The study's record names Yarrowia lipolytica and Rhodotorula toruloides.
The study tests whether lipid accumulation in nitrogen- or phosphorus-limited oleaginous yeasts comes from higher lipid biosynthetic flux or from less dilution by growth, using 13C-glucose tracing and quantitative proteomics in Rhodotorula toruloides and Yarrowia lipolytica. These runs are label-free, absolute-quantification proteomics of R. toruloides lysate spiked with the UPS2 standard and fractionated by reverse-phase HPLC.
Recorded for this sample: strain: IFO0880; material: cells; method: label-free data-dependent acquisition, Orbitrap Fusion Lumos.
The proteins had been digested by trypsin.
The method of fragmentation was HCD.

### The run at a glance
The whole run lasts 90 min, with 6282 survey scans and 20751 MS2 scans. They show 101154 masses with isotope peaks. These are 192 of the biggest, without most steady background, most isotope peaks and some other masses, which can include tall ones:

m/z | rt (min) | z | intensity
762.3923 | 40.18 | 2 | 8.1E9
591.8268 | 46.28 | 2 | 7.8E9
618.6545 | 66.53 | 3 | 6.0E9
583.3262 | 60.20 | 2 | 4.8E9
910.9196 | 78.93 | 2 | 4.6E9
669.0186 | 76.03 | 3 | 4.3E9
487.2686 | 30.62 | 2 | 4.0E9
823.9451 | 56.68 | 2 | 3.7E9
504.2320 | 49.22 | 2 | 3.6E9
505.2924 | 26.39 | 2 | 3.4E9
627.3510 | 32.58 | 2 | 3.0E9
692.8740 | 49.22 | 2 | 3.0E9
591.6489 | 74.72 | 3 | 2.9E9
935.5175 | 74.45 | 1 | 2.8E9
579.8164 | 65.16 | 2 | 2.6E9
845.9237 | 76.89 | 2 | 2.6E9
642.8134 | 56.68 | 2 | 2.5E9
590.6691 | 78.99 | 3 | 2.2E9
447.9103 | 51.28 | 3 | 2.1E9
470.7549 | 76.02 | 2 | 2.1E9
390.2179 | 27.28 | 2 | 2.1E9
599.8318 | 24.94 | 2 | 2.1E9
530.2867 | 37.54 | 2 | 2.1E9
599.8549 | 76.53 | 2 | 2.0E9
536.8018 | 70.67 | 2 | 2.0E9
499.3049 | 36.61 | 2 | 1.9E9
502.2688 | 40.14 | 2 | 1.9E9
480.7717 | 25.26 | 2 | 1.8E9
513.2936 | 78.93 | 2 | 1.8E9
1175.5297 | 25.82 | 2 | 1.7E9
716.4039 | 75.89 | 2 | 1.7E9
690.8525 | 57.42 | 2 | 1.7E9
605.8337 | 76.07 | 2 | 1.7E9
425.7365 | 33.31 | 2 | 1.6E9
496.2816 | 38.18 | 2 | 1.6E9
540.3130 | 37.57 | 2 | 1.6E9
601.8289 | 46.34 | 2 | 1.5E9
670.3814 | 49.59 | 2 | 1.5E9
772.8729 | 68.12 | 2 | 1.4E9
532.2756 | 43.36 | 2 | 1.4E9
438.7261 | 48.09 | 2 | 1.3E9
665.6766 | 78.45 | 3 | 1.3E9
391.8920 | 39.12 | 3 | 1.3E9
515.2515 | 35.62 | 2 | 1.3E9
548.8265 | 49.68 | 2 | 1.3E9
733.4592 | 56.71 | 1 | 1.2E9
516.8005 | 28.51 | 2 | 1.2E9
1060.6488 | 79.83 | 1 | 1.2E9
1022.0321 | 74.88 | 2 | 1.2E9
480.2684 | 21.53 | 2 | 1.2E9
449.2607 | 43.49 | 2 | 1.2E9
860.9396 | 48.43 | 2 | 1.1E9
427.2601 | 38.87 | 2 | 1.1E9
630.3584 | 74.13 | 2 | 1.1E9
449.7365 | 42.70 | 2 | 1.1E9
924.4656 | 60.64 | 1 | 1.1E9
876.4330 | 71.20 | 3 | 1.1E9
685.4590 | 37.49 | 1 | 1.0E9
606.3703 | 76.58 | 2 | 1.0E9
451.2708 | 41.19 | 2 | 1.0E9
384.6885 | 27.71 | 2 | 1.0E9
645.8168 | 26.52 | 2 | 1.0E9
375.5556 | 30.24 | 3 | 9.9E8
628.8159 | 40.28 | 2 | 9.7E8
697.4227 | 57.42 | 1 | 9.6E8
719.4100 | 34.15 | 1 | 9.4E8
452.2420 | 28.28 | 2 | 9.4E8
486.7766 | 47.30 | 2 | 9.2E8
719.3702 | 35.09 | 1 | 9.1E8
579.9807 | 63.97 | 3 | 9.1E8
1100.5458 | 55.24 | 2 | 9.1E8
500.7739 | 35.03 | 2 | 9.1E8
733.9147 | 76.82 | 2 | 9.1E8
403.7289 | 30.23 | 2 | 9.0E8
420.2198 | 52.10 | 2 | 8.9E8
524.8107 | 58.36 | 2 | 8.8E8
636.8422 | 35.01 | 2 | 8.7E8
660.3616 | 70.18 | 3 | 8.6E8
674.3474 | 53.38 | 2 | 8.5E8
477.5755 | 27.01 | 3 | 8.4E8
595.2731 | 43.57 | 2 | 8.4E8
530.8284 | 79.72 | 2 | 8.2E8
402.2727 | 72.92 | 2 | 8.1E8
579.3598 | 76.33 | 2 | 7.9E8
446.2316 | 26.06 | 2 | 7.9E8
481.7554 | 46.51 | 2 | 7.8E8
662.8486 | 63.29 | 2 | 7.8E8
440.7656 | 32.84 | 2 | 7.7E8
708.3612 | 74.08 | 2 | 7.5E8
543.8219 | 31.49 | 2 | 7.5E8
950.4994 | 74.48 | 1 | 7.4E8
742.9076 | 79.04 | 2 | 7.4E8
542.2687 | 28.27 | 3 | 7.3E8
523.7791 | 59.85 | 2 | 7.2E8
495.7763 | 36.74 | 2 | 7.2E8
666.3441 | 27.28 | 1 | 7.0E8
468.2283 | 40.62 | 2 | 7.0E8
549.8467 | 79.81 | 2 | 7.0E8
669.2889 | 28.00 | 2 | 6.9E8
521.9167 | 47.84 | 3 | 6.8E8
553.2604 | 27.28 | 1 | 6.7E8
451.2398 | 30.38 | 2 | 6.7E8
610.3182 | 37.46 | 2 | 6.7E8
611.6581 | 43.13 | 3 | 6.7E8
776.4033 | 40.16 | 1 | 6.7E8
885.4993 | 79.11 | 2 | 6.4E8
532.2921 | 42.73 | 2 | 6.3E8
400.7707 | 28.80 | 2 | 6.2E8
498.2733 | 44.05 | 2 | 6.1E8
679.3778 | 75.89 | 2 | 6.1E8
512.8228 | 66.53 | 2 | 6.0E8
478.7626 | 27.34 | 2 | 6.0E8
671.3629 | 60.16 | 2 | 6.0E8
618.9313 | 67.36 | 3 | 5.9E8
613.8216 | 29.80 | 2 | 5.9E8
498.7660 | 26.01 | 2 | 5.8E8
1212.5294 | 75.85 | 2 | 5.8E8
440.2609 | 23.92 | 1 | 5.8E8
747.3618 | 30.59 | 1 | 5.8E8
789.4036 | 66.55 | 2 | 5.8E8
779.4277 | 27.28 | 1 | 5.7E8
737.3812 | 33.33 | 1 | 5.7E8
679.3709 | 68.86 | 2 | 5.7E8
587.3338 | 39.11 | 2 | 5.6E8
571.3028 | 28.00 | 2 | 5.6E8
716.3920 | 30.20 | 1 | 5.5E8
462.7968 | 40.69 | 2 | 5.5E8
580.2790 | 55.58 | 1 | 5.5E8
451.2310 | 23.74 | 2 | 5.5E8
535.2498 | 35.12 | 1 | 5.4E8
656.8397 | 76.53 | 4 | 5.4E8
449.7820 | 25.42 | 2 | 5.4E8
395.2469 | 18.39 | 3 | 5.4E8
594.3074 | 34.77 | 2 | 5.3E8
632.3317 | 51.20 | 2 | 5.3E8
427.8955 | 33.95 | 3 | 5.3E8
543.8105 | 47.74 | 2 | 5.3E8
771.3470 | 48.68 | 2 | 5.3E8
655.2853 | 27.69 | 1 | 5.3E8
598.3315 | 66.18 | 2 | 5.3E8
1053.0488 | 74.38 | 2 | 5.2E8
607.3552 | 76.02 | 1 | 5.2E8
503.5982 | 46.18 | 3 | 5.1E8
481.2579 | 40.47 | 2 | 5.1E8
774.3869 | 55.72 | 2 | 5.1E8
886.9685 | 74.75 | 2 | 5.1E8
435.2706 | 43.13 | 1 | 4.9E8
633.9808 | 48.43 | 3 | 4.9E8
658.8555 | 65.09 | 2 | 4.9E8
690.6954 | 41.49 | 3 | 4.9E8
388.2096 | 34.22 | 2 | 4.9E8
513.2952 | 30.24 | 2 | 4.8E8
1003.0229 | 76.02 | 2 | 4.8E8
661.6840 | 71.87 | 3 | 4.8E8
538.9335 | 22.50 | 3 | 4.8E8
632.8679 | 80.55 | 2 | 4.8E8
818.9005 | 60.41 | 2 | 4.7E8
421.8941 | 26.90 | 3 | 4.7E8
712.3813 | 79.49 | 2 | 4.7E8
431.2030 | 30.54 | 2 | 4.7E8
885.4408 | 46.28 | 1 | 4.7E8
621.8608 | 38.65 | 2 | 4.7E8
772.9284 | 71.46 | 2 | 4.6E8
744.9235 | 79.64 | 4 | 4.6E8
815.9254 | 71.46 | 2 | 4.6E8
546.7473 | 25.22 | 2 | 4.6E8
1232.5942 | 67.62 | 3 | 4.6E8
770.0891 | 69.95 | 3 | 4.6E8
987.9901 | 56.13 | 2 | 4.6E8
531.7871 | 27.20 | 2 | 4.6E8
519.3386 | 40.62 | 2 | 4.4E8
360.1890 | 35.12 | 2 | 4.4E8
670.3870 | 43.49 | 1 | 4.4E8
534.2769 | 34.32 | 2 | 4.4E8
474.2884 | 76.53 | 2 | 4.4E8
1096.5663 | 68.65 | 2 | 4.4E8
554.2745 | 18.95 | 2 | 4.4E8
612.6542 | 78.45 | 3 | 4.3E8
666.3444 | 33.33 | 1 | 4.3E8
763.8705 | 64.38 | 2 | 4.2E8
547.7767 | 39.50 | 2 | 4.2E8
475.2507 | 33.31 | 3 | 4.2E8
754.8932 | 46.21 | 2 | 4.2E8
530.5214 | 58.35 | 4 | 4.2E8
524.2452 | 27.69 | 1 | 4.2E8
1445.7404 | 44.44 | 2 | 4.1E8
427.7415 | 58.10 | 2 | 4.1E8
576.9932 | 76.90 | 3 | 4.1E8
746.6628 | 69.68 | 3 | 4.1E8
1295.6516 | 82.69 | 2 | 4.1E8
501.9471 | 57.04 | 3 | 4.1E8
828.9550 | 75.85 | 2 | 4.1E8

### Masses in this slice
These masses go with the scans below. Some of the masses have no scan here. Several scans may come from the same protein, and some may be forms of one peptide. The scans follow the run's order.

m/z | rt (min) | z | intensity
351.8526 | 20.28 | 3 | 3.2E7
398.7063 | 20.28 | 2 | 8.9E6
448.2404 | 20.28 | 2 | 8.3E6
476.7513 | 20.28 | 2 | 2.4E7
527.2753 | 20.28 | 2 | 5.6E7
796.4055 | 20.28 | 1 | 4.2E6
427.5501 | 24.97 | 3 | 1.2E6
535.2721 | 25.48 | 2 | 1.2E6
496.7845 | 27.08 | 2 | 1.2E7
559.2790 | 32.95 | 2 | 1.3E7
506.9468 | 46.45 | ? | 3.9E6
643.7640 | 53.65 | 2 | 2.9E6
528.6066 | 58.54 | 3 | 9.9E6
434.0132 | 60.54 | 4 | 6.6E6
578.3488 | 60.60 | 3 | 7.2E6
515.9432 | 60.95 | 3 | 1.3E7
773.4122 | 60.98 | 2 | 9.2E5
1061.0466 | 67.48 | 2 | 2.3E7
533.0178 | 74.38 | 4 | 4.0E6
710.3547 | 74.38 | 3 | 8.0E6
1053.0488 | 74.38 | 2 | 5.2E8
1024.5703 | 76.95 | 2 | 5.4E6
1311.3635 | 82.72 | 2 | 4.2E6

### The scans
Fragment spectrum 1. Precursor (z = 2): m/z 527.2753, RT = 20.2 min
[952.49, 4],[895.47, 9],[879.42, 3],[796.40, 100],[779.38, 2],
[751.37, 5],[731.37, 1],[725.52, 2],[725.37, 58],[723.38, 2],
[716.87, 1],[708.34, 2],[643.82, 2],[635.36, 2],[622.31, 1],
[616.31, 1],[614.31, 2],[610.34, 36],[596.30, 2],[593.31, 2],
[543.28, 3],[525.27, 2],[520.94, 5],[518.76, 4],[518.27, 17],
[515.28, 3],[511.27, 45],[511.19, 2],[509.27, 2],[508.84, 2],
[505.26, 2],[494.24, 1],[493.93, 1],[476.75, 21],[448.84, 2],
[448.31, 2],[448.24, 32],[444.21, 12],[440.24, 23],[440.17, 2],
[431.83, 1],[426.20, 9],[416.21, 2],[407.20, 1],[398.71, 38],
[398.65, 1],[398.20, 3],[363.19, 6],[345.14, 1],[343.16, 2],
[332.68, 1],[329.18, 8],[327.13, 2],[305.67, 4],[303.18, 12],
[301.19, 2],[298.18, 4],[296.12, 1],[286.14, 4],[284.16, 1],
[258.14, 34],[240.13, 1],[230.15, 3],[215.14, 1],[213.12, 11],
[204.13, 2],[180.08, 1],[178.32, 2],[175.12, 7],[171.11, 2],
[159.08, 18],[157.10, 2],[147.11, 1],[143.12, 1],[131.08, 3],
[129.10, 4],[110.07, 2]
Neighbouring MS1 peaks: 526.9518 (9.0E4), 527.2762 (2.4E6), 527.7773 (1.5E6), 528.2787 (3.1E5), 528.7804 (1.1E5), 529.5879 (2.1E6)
Interpreted peaks:
175.12,y1 +R
303.18,y2 +Q
440.24,y3 +H
511.27,y4 +A
610.34,y5 +V
305.67,y5 2+
725.37,y6 +D
363.19,y6 2+
796.40,y7 +A
398.71,y7 2+
895.47,y8 +V
448.24,y8 2+
952.49,y9 +G
476.75,y9 2+
159.08,b2 +TG
258.14,b3 +V
329.18,b4 +A
444.21,b5 +D
543.28,b6 +V
614.31,b7 +A
751.37,b8 +H
494.24,y4-NH3
708.34,y6-NH3
779.38,y7-NH3
240.13,b3-H2O
426.20,b5-H2O
525.27,b6-H2O
596.30,b7-H2O
131.08,a2
230.15,a3
301.19,a4
416.21,a5
515.28,a6
723.38,a8
518.27,precursor-H2O 2+
518.76,precursor-NH3 2+
129.10,internal-GV-CO
143.12,internal-VA-CO
157.10,internal-GV
171.11,internal-VA
286.14,internal-VAD
343.16,internal-GVAD
110.07,immonium H
Putative peptide: TGVADVAHQR (prob. 99%)
From: Eukaryotic translation initiation factor 3 subunit B (PRT1, A0A0K3CEB3)

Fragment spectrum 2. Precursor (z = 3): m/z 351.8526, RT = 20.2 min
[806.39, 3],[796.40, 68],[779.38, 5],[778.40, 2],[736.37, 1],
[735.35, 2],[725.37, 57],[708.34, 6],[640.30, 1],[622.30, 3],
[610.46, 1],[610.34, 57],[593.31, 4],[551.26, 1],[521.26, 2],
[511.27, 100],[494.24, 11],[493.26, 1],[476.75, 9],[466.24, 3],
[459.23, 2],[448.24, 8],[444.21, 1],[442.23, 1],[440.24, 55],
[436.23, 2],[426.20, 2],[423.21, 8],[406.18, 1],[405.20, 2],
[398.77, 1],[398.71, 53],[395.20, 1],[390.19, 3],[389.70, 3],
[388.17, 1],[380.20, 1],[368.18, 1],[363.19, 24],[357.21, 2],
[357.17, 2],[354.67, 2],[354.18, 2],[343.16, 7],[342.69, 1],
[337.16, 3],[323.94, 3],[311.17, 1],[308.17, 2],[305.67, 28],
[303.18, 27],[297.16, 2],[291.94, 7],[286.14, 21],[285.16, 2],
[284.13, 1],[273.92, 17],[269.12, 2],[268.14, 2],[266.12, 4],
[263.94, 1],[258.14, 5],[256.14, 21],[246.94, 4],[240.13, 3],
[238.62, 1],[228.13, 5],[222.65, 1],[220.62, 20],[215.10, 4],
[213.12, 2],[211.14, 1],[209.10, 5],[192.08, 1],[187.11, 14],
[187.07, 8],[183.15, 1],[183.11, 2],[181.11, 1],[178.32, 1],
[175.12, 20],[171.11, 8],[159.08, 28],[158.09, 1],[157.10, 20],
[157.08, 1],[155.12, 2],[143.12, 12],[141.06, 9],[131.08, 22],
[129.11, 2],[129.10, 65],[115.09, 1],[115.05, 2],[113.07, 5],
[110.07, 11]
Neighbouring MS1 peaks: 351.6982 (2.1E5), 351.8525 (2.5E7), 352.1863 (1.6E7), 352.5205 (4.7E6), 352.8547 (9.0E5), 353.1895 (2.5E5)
The same neutral mass as scan 1, at another charge and at about the same time. Shared peaks include scan 1's y5, y5 2+, y6, y6 2+, y7, y7 2+, y8 2+ and y9 2+.
Interpreted peaks:
175.12,y1 +R
303.18,y2 +Q
440.24,y3 +H
220.62,y3 2+
511.27,y4 +A
256.14,y4 2+
610.34,y5 +V
305.67,y5 2+
725.37,y6 +D
363.19,y6 2+
796.40,y7 +A
398.71,y7 2+
448.24,y8 2+ +V
476.75,y9 2+ +G
159.08,b2 +TG
258.14,b3 +V
444.21,b5 +AD
158.09,y1-NH3
285.16,y2-H2O
423.21,y3-NH3
493.26,y4-H2O
494.24,y4-NH3
593.31,y5-NH3
297.16,y5-NH3 2+
708.34,y6-NH3
354.18,y6-H2O 2+
354.67,y6-NH3 2+
778.40,y7-H2O
779.38,y7-NH3
389.70,y7-H2O 2+
390.19,y7-NH3 2+
141.06,b2-H2O
240.13,b3-H2O
311.17,b4-H2O
426.20,b5-H2O
131.08,a2
129.10,internal-GV-CO
143.12,internal-VA-CO
157.10,internal-GV
171.11,internal-VA
181.11,internal-AH-CO
187.07,internal-AD
187.11,internal-DV-CO
209.10,internal-AH
215.10,internal-DV
228.13,internal-GVA
266.12,internal-HQ
286.14,internal-VAD
308.17,internal-VAH
337.16,internal-AHQ
343.16,internal-GVAD
357.17,internal-ADVA
436.23,internal-VAHQ
110.07,immonium H
129.11,immonium R
Putative peptide: TGVADVAHQR (prob. 99%)
From: Eukaryotic translation initiation factor 3 subunit B (PRT1, A0A0K3CEB3)

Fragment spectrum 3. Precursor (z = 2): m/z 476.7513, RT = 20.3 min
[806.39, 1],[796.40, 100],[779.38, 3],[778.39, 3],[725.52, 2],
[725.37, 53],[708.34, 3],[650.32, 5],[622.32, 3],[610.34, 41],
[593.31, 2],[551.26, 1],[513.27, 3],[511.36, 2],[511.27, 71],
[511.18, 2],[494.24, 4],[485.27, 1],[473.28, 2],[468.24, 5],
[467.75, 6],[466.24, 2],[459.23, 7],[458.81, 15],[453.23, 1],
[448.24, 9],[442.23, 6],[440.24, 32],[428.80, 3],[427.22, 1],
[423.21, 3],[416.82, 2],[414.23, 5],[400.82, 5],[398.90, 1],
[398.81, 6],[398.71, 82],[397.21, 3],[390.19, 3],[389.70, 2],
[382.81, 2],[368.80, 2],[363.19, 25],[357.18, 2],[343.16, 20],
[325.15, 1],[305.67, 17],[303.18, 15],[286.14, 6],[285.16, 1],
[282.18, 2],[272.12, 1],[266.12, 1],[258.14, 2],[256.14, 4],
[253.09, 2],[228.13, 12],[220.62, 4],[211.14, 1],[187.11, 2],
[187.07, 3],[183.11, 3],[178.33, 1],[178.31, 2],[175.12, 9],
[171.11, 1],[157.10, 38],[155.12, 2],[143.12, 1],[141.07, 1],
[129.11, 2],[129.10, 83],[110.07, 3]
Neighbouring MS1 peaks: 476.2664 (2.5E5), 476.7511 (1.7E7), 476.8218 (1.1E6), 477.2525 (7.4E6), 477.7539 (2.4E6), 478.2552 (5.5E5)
Against scan 2, the neutral mass is about 101.05 Da lighter. The two peak together, so the shorter may have broken off the longer in the ion source. Shared peaks include that scan's y4 2+, y5, y5 2+, y6, y6 2+, y7, y7 2+ and y8 2+. Shifted by that mass: that scan's b3 to 157.10 (b2 here), b5 to 343.16 (b4 here).
Interpreted peaks:
175.12,y1 +R
303.18,y2 +Q
440.24,y3 +H
511.27,y4 +A
256.14,y4 2+
610.34,y5 +V
305.67,y5 2+
725.37,y6 +D
363.19,y6 2+
796.40,y7 +A
398.71,y7 2+
448.24,y8 2+ +V
157.10,b2 +GV
228.13,b3 +A
343.16,b4 +D
442.23,b5 +V
513.27,b6 +A
650.32,b7 +H
778.39,b8 +Q
285.16,y2-H2O
423.21,y3-NH3
494.24,y4-NH3
593.31,y5-NH3
708.34,y6-NH3
779.38,y7-NH3
390.19,y7-NH3 2+
325.15,b4-H2O
129.10,a2
414.23,a5
485.27,a6
467.75,precursor-H2O 2+
468.24,precursor-NH3 2+
143.12,internal-VA-CO
171.11,internal-VA
187.07,internal-AD
266.12,internal-HQ
286.14,internal-VAD
357.18,internal-ADVA
110.07,immonium H
129.11,immonium R
Putative peptide: GVADVAHQR (prob. 99%)
From: Eukaryotic translation initiation factor 3 subunit B (PRT1, A0A0K3CEB3)

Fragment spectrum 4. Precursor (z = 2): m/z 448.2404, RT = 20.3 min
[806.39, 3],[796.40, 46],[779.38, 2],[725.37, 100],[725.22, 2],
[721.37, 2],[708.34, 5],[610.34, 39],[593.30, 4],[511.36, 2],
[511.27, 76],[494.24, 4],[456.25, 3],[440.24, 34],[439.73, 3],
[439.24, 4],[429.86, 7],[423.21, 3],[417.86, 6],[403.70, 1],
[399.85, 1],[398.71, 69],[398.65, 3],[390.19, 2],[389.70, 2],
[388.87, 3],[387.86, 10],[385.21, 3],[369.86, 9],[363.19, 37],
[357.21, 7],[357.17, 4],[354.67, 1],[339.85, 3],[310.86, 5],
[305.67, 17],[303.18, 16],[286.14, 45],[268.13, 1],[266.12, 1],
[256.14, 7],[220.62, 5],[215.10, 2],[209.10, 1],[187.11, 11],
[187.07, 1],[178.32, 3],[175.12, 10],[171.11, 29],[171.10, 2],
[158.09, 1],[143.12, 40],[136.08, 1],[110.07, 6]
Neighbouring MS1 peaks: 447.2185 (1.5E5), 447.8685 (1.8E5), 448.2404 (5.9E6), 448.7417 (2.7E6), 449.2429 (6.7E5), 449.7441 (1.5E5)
Compared with scan 3, this peptide measures about 57.02 Da lighter. The two peak together, so the shorter may have broken off the longer in the ion source. Shared peaks include scan 3's y4, y4 2+, y5, y5 2+, y6, y6 2+, y7 and y7 2+. Moved by the same mass: that scan's b3 to 171.11 (b2 here), b4 to 286.14 (b3 here), b5 to 385.21 (b4 here), b6 to 456.25 (b5 here), b7 to 593.30 (b6 here).
Interpreted peaks:
175.12,y1 +R
303.18,y2 +Q
440.24,y3 +H
511.27,y4 +A
256.14,y4 2+
610.34,y5 +V
305.67,y5 2+
725.37,y6 +D
363.19,y6 2+
796.40,y7 +A
398.71,y7 2+
171.11,b2 +VA
286.14,b3 +D
385.21,b4 +V
456.25,b5 +A
593.30,b6 +H
721.37,b7 +Q
158.09,y1-NH3
423.21,y3-NH3
494.24,y4-NH3
708.34,y6-NH3
354.67,y6-NH3 2+
779.38,y7-NH3
389.70,y7-H2O 2+
390.19,y7-NH3 2+
268.13,b3-H2O
143.12,a2
357.21,a4
439.24,precursor-H2O 2+
439.73,precursor-NH3 2+
187.07,internal-AD
187.11,internal-DV-CO
209.10,internal-AH
215.10,internal-DV
266.12,internal-HQ
357.17,internal-ADVA
110.07,immonium H
Putative peptide: VADVAHQR (prob. 99%)
From: Eukaryotic translation initiation factor 3 subunit B (PRT1, A0A0K3CEB3)

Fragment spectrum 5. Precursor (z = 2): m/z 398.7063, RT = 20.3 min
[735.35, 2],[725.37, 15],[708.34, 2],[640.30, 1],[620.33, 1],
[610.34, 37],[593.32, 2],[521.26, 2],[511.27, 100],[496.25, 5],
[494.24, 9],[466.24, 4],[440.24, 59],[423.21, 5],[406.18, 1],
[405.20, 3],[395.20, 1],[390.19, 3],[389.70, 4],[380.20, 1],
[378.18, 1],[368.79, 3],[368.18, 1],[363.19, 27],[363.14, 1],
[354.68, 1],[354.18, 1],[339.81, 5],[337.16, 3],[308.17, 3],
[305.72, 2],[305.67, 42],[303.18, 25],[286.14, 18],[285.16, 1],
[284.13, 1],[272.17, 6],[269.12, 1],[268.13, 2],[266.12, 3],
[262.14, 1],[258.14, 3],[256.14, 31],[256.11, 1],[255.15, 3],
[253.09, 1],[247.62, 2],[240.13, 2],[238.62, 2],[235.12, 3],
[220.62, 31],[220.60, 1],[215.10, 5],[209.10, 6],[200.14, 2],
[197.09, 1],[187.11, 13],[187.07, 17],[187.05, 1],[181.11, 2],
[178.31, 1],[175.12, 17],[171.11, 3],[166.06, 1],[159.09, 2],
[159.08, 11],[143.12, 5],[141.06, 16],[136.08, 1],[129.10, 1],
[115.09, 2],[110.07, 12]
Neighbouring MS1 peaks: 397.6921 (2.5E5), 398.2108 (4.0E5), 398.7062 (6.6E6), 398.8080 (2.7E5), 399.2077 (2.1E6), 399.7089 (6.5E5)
Compared with scan 4, the neutral mass is about 99.07 Da lighter. The two peak together, so the shorter may have broken off the longer in the ion source. Recurring here: that scan's y2, y3, y4, y4 2+, y5, y5 2+, y6 and y6 2+. Moved by the same mass: that scan's b3 to 187.07 (b2 here), b4 to 286.14 (b3 here).
Interpreted peaks:
175.12,y1 +R
303.18,y2 +Q
440.24,y3 +H
511.27,y4 +A
256.14,y4 2+
610.34,y5 +V
305.67,y5 2+
725.37,y6 +D
363.19,y6 2+
187.07,b2 +AD
286.14,b3 +V
285.16,y2-H2O
423.21,y3-NH3
593.32,y5-NH3
708.34,y6-NH3
354.18,y6-H2O 2+
354.68,y6-NH3 2+
159.08,a2
258.14,a3
389.70,precursor-H2O 2+
390.19,precursor-NH3 2+
143.12,internal-VA-CO
171.11,internal-VA
181.11,internal-AH-CO
187.11,internal-DV-CO
209.10,internal-AH
215.10,internal-DV
266.12,internal-HQ
308.17,internal-VAH
337.16,internal-AHQ
110.07,immonium H
Putative peptide: ADVAHQR (prob. 99%)
From: Eukaryotic translation initiation factor 3 subunit B (PRT1, A0A0K3CEB3)

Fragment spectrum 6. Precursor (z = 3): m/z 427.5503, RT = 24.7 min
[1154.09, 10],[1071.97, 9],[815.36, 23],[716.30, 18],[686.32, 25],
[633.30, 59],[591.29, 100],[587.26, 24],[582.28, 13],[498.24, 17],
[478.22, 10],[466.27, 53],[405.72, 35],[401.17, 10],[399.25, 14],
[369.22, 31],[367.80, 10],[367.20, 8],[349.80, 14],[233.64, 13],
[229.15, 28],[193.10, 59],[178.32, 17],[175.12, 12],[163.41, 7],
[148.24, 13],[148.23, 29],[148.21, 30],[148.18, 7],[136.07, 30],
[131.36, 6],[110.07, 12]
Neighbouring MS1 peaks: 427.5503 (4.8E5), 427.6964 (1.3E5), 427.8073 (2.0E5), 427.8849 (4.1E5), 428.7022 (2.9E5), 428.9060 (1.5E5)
Interpreted peaks:
175.12,y1 +R
369.22,y3 +PP
466.27,y4 +P
233.64,y4 2+
498.24,y8 2+
591.29,y9 2+ +W
686.32,b5
815.36,b6 +E
582.28,y9-H2O 2+
401.17,internal-RED
587.26,internal-WRED
Putative peptide: VWREDEPPPR (prob. 99%)
From: WD40-repeat-containing domain protein (AAT19DRAFT_11707, A0A2S9ZWD0)

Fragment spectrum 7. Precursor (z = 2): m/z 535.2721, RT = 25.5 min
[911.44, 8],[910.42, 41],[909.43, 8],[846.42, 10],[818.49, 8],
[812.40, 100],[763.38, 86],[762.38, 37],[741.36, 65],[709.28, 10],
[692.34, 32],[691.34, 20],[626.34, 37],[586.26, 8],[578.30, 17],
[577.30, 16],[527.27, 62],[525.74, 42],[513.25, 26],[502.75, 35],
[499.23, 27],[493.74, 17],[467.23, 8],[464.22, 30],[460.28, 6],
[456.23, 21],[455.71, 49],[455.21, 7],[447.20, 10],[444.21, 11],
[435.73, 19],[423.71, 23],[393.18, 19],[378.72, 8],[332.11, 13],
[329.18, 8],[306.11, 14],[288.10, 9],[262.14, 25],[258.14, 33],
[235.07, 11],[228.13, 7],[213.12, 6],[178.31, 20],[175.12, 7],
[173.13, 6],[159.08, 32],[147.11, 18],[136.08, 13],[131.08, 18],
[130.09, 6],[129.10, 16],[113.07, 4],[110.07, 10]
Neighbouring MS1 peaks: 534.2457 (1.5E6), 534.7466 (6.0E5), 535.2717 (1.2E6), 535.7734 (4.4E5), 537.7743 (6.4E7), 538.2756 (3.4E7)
Relative to scan 1, this peptide measures about 15.99 Da heavier. The peaks in common include scan 1's b2, b3, b4, b5 and y1. Shifted by that mass: scan 1's y3 to 456.23, y4 to 527.27, y5 to 626.34, y6 to 741.36, y7 to 812.40.
Interpreted peaks:
175.12,y1 +R
456.23,y3 +H[Oxidation]Q
527.27,y4 +A
626.34,y5 +V
741.36,y6 +D
812.40,y7 +A
159.08,b2 +TG
258.14,b3 +V
329.18,b4 +A
444.21,b5 +D
131.08,a2
228.13,internal-GVA
110.07,immonium H
Putative peptide: TGVADVAH[Oxidation]QR (prob. 75%)
From: Eukaryotic translation initiation factor 3 subunit B (PRT1, A0A0K3CEB3), if the peptide is right

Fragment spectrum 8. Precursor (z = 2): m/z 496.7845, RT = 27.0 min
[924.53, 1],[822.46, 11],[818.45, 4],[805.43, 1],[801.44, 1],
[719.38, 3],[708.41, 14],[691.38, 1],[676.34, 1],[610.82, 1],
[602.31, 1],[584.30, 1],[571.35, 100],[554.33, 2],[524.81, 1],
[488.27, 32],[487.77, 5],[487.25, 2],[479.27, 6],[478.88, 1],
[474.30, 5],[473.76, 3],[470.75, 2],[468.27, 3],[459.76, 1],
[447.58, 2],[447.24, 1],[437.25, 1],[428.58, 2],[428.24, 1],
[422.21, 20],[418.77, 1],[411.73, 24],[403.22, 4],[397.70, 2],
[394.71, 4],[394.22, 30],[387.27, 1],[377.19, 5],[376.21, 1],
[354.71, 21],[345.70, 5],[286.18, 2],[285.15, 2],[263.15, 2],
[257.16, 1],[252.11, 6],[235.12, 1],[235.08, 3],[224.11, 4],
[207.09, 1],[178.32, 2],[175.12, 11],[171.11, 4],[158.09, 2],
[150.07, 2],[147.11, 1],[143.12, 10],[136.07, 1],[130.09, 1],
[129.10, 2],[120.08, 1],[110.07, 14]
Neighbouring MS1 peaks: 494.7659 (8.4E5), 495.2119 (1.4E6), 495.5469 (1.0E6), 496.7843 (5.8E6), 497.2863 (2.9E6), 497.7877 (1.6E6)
Interpreted peaks:
175.12,y1 +R
387.27,y3 +IV
474.30,y4 +S
571.35,y5 +P
286.18,y5 2+
708.41,y6 +H
354.71,y6 2+
822.46,y7 +N
411.73,y7 2+
468.27,y8 2+ +L
171.11,b2 +GL
285.15,b3 +N
422.21,b4 +H
719.38,b7 +PSI
818.45,b8 +V
158.09,y1-NH3
554.33,y5-NH3
691.38,y6-NH3
345.70,y6-H2O 2+
805.43,y7-NH3
403.22,y7-NH3 2+
459.76,y8-NH3 2+
143.12,a2
257.16,a3
394.22,a4
487.77,precursor-H2O 2+
488.27,precursor-NH3 2+
224.11,internal-NH-CO
235.12,internal-HP
252.11,internal-NH
110.07,immonium H
Putative peptide: GLNHPSIVR (prob. 99%)
From: BY PROTMAP: gi|342321383|gb|EGU13317.1| putative Serine/threonine-protein kinase [Rhodotorula glutinis ATCC 204091] (FGENESH: predicted gene_2.308, A0A0K3C8U6)

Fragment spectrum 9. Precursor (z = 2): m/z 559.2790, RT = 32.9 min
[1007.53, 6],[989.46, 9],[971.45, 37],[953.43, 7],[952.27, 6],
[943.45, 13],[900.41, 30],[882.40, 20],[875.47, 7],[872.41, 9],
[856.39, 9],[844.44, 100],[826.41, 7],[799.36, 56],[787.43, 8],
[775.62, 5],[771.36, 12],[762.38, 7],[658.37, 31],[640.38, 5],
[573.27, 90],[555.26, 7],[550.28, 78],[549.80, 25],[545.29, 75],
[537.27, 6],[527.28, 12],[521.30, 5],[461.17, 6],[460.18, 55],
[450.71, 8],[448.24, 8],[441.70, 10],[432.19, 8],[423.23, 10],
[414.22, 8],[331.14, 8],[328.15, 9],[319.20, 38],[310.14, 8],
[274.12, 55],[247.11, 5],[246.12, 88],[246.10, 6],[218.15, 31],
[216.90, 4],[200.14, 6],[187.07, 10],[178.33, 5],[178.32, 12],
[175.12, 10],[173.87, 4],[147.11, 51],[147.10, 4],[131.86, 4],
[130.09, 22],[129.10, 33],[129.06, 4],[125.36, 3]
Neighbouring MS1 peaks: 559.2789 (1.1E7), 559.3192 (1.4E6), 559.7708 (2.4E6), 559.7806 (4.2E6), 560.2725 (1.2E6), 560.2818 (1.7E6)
Interpreted peaks: no ion series assigned
Putative peptide: no reliable match

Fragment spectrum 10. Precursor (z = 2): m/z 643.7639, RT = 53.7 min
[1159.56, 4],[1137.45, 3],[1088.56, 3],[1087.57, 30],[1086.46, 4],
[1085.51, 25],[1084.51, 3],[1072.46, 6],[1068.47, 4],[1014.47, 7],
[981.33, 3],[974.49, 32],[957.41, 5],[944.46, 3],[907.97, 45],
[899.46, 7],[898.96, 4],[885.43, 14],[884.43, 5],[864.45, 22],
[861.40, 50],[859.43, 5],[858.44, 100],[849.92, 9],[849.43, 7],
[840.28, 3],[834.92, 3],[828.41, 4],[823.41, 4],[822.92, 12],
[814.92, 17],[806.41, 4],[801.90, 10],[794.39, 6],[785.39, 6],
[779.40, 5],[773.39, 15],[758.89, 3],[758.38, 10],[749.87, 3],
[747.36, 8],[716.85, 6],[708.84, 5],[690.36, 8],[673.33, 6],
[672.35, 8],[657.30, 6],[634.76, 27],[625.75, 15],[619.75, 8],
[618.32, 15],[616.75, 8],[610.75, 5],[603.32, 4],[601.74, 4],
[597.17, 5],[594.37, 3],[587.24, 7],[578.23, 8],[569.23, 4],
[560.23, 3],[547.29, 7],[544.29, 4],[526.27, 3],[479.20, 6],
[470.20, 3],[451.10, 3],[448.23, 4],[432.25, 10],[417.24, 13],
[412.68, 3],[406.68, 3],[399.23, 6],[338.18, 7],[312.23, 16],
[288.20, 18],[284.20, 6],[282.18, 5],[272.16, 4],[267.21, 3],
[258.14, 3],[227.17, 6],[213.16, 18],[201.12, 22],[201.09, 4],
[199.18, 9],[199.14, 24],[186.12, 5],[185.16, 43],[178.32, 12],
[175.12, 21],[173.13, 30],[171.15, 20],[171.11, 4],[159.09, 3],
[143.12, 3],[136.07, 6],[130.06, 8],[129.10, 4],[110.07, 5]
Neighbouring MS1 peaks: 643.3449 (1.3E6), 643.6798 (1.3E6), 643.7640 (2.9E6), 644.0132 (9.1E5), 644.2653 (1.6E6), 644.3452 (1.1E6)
Interpreted peaks: no ion series assigned
Putative peptide: no peptide assigned
A peptide near this m/z would explain some peaks: VVIINEADGLSR (2+, m/z 643.36): y1 175.12, b2 199.14, b3 312.23, y4 432.25, y5 547.29, y6 618.32, y8 861.40, y9 974.49, y10 1087.57

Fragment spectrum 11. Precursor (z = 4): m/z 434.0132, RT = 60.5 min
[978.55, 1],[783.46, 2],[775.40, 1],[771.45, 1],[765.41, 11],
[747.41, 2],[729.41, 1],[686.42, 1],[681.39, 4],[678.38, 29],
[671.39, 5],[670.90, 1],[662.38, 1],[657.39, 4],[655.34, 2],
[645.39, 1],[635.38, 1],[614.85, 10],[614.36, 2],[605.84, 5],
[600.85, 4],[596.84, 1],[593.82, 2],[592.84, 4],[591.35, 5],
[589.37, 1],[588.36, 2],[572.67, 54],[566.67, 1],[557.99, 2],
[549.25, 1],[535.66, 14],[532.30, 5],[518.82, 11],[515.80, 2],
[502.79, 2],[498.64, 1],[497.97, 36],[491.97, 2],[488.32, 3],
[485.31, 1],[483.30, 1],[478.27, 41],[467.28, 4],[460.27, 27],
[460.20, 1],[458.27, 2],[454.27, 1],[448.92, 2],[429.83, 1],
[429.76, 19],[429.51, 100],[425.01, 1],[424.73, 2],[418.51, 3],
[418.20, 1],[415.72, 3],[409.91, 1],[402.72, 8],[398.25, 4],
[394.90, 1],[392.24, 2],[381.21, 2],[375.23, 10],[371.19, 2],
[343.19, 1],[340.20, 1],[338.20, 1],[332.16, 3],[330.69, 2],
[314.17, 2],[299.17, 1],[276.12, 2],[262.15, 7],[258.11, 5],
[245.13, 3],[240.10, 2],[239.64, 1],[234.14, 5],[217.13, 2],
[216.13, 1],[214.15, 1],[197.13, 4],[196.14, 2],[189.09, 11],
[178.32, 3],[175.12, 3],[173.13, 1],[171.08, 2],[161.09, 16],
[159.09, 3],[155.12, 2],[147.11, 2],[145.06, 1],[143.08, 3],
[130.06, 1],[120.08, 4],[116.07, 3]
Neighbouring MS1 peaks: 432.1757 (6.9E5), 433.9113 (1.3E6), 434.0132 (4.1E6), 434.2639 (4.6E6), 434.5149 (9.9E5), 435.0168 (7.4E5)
Interpreted peaks:
175.12,y1 +R
262.15,y2 +S
375.23,y3 +L
488.32,y4 +L
589.37,y5 +T
686.42,y6 +P
783.46,y7 +P
392.24,y7 2+
518.82,y9 2+ +PR
398.25,y10 3+ +R
460.27,y11 3+ +W
497.97,y12 3+ +L
535.66,y13 3+ +L
245.13,y2-NH3
588.36,y10-NH3 2+
681.39,y11-NH3 2+
340.20,b5-H2O 2+
467.28,b7-NH3 2+
515.80,b8-NH3 2+
614.36,b10-H2O 2+
614.85,b10-NH3 2+
670.90,b11-H2O 2+
671.39,b11-NH3 2+
771.45,b13-NH3 2+
214.15,a2
429.51,precursor-H2O 4+
429.76,precursor-NH3 4+
159.09,immonium W
Putative peptide: QLLWRPRPPTLLSR (prob. 99%)
From: Eukaryotic translation initiation factor 3 subunit B (PRT1, A0A0K3CEB3)

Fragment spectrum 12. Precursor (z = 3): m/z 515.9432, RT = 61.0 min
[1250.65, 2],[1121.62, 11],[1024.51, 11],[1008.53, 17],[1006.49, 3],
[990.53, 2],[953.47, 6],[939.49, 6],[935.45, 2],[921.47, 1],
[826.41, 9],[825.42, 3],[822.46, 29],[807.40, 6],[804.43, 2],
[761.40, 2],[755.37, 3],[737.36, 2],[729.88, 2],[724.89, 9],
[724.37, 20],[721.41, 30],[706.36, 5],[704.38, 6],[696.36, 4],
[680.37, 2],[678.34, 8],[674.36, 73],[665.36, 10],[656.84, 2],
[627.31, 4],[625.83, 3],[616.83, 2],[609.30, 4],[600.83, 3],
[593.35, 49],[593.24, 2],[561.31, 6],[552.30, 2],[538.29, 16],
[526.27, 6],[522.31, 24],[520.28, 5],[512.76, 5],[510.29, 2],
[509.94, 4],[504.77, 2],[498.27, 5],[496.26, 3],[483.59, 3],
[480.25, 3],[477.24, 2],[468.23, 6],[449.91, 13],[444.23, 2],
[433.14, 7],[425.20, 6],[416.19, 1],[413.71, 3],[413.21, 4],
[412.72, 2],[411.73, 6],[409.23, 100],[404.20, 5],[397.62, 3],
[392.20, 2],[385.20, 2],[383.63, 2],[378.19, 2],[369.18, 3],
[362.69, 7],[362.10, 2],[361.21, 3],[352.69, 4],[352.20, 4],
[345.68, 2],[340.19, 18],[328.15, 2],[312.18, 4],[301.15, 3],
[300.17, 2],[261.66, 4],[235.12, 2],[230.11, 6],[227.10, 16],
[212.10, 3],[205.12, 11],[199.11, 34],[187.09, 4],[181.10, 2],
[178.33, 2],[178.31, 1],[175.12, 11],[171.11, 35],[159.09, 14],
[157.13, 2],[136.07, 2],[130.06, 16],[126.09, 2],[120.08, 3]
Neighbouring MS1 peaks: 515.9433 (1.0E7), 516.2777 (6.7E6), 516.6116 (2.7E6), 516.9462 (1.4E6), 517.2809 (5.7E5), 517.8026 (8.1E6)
Interpreted peaks:
175.12,y1 +R
312.18,y2 +H
409.23,y3 +P
205.12,y3 2+
522.31,y4 +L
261.66,y4 2+
593.35,y5 +A
721.41,y6 +Q
361.21,y6 2+
822.46,y7 +T
411.73,y7 2+
1008.53,y8 +W
504.77,y8 2+
1121.62,y9 +L
561.31,y9 2+
1250.65,y10 +E
625.83,y10 2+
674.36,y11 2+ +P
449.91,y11 3+
724.89,y12 2+ +T
483.59,y12 3+
199.11,b2 +PT
425.20,b4 +PE
538.29,b5 +L
724.37,b6 +W
825.42,b7 +T
953.47,b8 +Q
1024.51,b9 +A
392.20,y3-NH3
704.38,y6-NH3
352.69,y6-NH3 2+
990.53,y8-H2O
496.26,y8-NH3 2+
552.30,y9-H2O 2+
616.83,y10-H2O 2+
665.36,y11-H2O 2+
181.10,b2-H2O
520.28,b5-H2O
706.36,b6-H2O
807.40,b7-H2O
935.45,b8-H2O
1006.49,b9-H2O
171.11,a2
510.29,a5
509.94,precursor-H2O 3+
212.10,internal-TQ-H2O
227.10,internal-PE
230.11,internal-TQ
235.12,internal-PH
300.17,internal-LW
301.15,internal-TQA
328.15,internal-TPE
340.19,internal-PEL
416.19,internal-WTQ
526.27,internal-PELW
627.31,internal-PELWT
755.37,internal-PELWTQ
159.09,immonium W
Putative peptide: PTPELWTQALPHR (prob. 99%)
From: tRNA (adenine(58)-N(1))-methyltransferase catalytic subunit TRM61 (FGENESH: predicted gene_15.177, A0A0K3CRD0)

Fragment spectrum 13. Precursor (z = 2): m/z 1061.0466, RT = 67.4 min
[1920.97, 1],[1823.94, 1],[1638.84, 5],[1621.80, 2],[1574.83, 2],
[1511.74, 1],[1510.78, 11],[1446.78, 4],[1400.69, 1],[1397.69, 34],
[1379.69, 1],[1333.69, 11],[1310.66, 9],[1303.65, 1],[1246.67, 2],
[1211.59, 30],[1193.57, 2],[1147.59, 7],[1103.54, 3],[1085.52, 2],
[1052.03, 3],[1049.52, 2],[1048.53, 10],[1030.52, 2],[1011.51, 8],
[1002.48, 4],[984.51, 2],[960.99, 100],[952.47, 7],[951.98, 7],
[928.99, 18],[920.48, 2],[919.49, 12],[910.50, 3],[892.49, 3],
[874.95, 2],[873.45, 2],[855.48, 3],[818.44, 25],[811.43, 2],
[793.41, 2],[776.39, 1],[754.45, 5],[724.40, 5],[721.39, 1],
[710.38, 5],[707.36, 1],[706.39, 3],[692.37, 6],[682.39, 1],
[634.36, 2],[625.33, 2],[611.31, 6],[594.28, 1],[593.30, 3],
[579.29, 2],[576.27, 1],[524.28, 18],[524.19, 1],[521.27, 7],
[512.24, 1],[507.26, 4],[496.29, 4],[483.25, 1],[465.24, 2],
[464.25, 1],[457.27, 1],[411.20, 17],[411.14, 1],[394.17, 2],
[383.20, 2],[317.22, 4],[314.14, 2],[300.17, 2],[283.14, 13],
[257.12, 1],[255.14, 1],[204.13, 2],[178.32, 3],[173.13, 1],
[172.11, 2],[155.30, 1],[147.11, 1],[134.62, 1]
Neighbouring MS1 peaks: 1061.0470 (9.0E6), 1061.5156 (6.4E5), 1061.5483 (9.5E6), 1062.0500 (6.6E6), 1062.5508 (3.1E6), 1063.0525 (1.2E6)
Interpreted peaks:
147.11,y1 +K
204.13,y2 +G
317.22,y3 +L
464.25,y4 +M[Oxidation]
521.27,y5 +G
634.36,y6 +L
721.39,y7 +S
818.44,y8 +P
919.49,y9 +T
1048.53,y10 +E
1211.59,y11 +Y
1310.66,y12 +V
1397.69,y13 +S
1510.78,y14 +I
1638.84,y15 +Q
1920.97,y18 +PGQ
960.99,y18 2+
1011.51,y19 2+ +T
483.25,b5
611.31,b6 +Q
724.40,b7 +I
811.43,b8 +S
910.50,b9 +V
1303.65,b12 +YET
1400.69,b13 +P
754.45,y8-CH4SO
1030.52,y10-H2O
1147.59,y11-CH4SO
1193.57,y11-H2O
1333.69,y13-CH4SO
1379.69,y13-H2O
1446.78,y14-CH4SO
1574.83,y15-CH4SO
1621.80,y15-NH3
874.95,y16-H2O 2+
928.99,y18-CH4SO 2+
951.98,y18-H2O 2+
952.47,y18-NH3 2+
465.24,b5-H2O
593.30,b6-H2O
594.28,b6-NH3
706.39,b7-H2O
707.36,b7-NH3
793.41,b8-H2O
892.49,b9-H2O
173.13,a2
1052.03,precursor-H2O 2+
257.12,internal-QQ
283.14,internal-PGQ
314.14,internal-GQQ
411.20,internal-PGQQ
524.28,internal-PGQQI
Putative peptide: VTPGQQISVYETPSLGM[Oxidation]LGK (prob. 99%)
From: Eukaryotic translation initiation factor 3 subunit B (PRT1, A0A0K3CEB3)

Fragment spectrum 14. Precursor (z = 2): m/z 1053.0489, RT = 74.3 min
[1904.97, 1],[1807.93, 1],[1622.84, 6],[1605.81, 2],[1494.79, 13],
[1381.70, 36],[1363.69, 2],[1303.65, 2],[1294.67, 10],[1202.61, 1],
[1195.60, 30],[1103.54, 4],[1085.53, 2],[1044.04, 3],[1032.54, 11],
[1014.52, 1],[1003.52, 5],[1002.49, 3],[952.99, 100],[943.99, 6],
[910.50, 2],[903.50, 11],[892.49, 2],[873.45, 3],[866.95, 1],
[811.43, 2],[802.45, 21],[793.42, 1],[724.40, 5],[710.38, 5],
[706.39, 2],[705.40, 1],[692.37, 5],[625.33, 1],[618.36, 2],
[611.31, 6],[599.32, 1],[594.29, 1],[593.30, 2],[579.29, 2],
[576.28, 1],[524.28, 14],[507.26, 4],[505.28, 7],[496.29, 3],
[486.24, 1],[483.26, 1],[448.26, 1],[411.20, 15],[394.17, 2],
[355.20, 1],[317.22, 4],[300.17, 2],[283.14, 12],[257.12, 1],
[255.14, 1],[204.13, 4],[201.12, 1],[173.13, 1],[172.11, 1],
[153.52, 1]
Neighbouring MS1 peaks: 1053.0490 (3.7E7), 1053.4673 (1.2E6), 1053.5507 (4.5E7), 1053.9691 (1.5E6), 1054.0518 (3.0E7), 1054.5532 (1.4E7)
Compared with scan 13, the neutral mass is about 16.00 Da lighter. The peaks in common include that scan's b5, b6, b7, b8, b9, b12, y2 and y3. Shifted by that mass: that scan's y4 to 448.26, y5 to 505.28, y6 to 618.36, y7 to 705.40, y8 to 802.45.
Interpreted peaks:
204.13,y2 +GK
317.22,y3 +L
448.26,y4 +M
505.28,y5 +G
618.36,y6 +L
705.40,y7 +S
802.45,y8 +P
903.50,y9 +T
1032.54,y10 +E
1195.60,y11 +Y
1294.67,y12 +V
1381.70,y13 +S
1494.79,y14 +I
1622.84,y15 +Q
1807.93,y17 +GQ
1904.97,y18 +P
952.99,y18 2+
1003.52,y19 2+ +T
201.12,b2 +VT
355.20,b4 +PG
483.26,b5 +Q
611.31,b6 +Q
724.40,b7 +I
811.43,b8 +S
910.50,b9 +V
1202.61,b11 +YE
1303.65,b12 +T
1014.52,y10-H2O
1363.69,y13-H2O
1605.81,y15-NH3
866.95,y16-H2O 2+
943.99,y18-H2O 2+
593.30,b6-H2O
594.29,b6-NH3
706.39,b7-H2O
793.42,b8-H2O
892.49,b9-H2O
173.13,a2
1044.04,precursor-H2O 2+
257.12,internal-QQ
283.14,internal-PGQ
411.20,internal-PGQQ
486.24,internal-PSLGM
524.28,internal-PGQQI
599.32,internal-PSLGML
Putative peptide: VTPGQQISVYETPSLGMLGK (prob. 99%)
From: Eukaryotic translation initiation factor 3 subunit B (PRT1, A0A0K3CEB3)

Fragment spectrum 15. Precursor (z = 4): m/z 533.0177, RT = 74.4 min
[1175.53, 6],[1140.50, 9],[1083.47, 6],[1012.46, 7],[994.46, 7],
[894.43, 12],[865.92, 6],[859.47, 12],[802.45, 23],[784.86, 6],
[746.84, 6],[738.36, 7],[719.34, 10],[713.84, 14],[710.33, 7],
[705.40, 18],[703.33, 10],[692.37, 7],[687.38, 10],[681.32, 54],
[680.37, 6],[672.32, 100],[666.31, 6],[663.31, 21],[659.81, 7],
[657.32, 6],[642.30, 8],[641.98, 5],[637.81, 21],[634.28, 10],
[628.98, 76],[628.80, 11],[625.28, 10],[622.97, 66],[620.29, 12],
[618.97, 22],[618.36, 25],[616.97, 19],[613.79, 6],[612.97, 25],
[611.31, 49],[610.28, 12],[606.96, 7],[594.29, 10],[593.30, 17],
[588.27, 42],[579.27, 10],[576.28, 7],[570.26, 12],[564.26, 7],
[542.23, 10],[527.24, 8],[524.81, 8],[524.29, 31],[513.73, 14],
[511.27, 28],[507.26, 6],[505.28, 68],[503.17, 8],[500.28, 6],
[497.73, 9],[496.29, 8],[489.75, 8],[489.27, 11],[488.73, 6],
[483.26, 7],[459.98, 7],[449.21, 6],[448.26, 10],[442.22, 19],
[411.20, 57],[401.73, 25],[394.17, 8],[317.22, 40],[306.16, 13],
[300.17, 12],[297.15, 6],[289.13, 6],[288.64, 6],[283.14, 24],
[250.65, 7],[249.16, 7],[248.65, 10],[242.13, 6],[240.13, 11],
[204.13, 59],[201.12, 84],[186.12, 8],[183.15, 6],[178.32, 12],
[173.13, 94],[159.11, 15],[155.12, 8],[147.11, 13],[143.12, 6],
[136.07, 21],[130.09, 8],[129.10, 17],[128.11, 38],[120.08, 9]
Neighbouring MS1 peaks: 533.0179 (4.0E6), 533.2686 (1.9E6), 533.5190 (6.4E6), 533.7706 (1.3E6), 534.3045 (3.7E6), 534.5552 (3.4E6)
Relative to scan 14, this peptide measures about 23.96 Da heavier. The peaks in common include scan 14's b6, y2, y3, y4, y5, y6, y7 and y8.
Interpreted peaks:
147.11,y1 +K
204.13,y2 +G
317.22,y3 +L
159.11,y3 2+
448.26,y4 +M
505.28,y5 +G
618.36,y6 +L
705.40,y7 +S
802.45,y8 +P
401.73,y8 2+
610.28,y11 2+ +YE[Cation:Al]T
659.81,y12 2+ +V
703.33,y13 2+ +S
201.12,b2 +VT
483.26,b5 +PGQ
611.31,b6 +Q
129.10,y1-H2O
130.09,y1-NH3
186.12,y2-H2O
687.38,y7-H2O
593.30,b6-H2O
594.29,b6-NH3
173.13,a2
283.14,internal-PGQ
411.20,internal-PGQQ
503.17,internal-SVYE[Cation:Al]
136.07,immonium Y
Putative peptide: VTPGQQISVYETPSLGMLGK plus an aluminium ion in place of three protons (+23.958 Da), site not determined (prob. 90%)
From: Eukaryotic translation initiation factor 3 subunit B (PRT1, A0A0K3CEB3)

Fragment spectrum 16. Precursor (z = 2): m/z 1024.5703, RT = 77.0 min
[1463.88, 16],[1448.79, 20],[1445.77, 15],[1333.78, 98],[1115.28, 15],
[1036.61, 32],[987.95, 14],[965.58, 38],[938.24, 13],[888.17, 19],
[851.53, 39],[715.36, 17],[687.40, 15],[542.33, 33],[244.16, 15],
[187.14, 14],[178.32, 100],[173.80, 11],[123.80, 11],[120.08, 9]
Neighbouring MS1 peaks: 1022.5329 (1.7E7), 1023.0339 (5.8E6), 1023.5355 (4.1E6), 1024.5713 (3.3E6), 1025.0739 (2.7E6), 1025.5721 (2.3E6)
Interpreted peaks:
244.16,y2 +PK
542.33,y5 +GQL
851.53,y8 +PIV
965.58,y9 +N
1036.61,y10 +A
1333.78,y13 +PSL
1448.79,y14 +D
715.36,b7
Putative peptide: ALITSNDPSLANPIVGQLPK (prob. 90%)
From: Eukaryotic translation initiation factor 3 subunit B (PRT1, A0A0K3CEB3)

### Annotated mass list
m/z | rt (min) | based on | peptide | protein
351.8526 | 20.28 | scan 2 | TGVADVAHQR | PRT1
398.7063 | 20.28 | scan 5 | ADVAHQR | PRT1
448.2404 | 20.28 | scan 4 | VADVAHQR | PRT1
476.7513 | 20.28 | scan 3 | GVADVAHQR | PRT1
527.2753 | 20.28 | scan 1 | TGVADVAHQR | PRT1
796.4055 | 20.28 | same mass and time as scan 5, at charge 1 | ADVAHQR | PRT1
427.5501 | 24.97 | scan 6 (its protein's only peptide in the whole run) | VWREDEPPPR | WD40-repeat-containing domain protein (A0A2S9ZWD0) (rests on one peptide)
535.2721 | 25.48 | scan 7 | TGVADVAH[Oxidation]QR (uncertain) | PRT1, if the peptide is right
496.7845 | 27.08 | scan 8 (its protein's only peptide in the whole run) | GLNHPSIVR | BY PROTMAP: gi|342321383|gb|EGU13317.1| putative Serine/threonine-protein kinase [Rhodotorula glutinis ATCC 204091] (A0A0K3C8U6) (rests on one peptide)
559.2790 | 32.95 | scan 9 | unlabelled | -
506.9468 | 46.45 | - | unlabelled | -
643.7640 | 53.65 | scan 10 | unlabelled | -
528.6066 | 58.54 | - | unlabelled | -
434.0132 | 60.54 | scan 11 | QLLWRPRPPTLLSR | PRT1
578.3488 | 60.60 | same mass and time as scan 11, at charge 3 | QLLWRPRPPTLLSR | PRT1
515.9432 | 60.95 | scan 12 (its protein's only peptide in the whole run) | PTPELWTQALPHR | tRNA (adenine(58)-N(1))-methyltransferase catalytic subunit TRM61 (A0A0K3CRD0) (rests on one peptide)
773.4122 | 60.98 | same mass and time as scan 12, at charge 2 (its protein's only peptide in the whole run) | PTPELWTQALPHR | tRNA (adenine(58)-N(1))-methyltransferase catalytic subunit TRM61 (A0A0K3CRD0) (rests on one peptide)
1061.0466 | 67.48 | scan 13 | VTPGQQISVYETPSLGM[Oxidation]LGK | PRT1
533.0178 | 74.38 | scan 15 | VTPGQQISVYETPSLGMLGK with an aluminium ion in place of three protons (+23.958 Da) (unlocalised) | PRT1
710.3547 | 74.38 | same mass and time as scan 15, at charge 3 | VTPGQQISVYETPSLGMLGK plus an aluminium ion in place of three protons (+23.958 Da), site not determined | PRT1
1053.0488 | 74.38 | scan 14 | VTPGQQISVYETPSLGMLGK | PRT1
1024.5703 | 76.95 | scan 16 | ALITSNDPSLANPIVGQLPK | PRT1
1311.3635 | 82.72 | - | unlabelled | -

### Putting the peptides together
- Scans 1, 2, 3, 4, 5, 11, 13, 14, 15 and 16: 7 peptides of Eukaryotic translation initiation factor 3 subunit B (PRT1, A0A0K3CEB3). These scans cover residues 172-181, 312-331, 473-492 and 631-644 of its 1033 residues. Scan 7 may belong here too.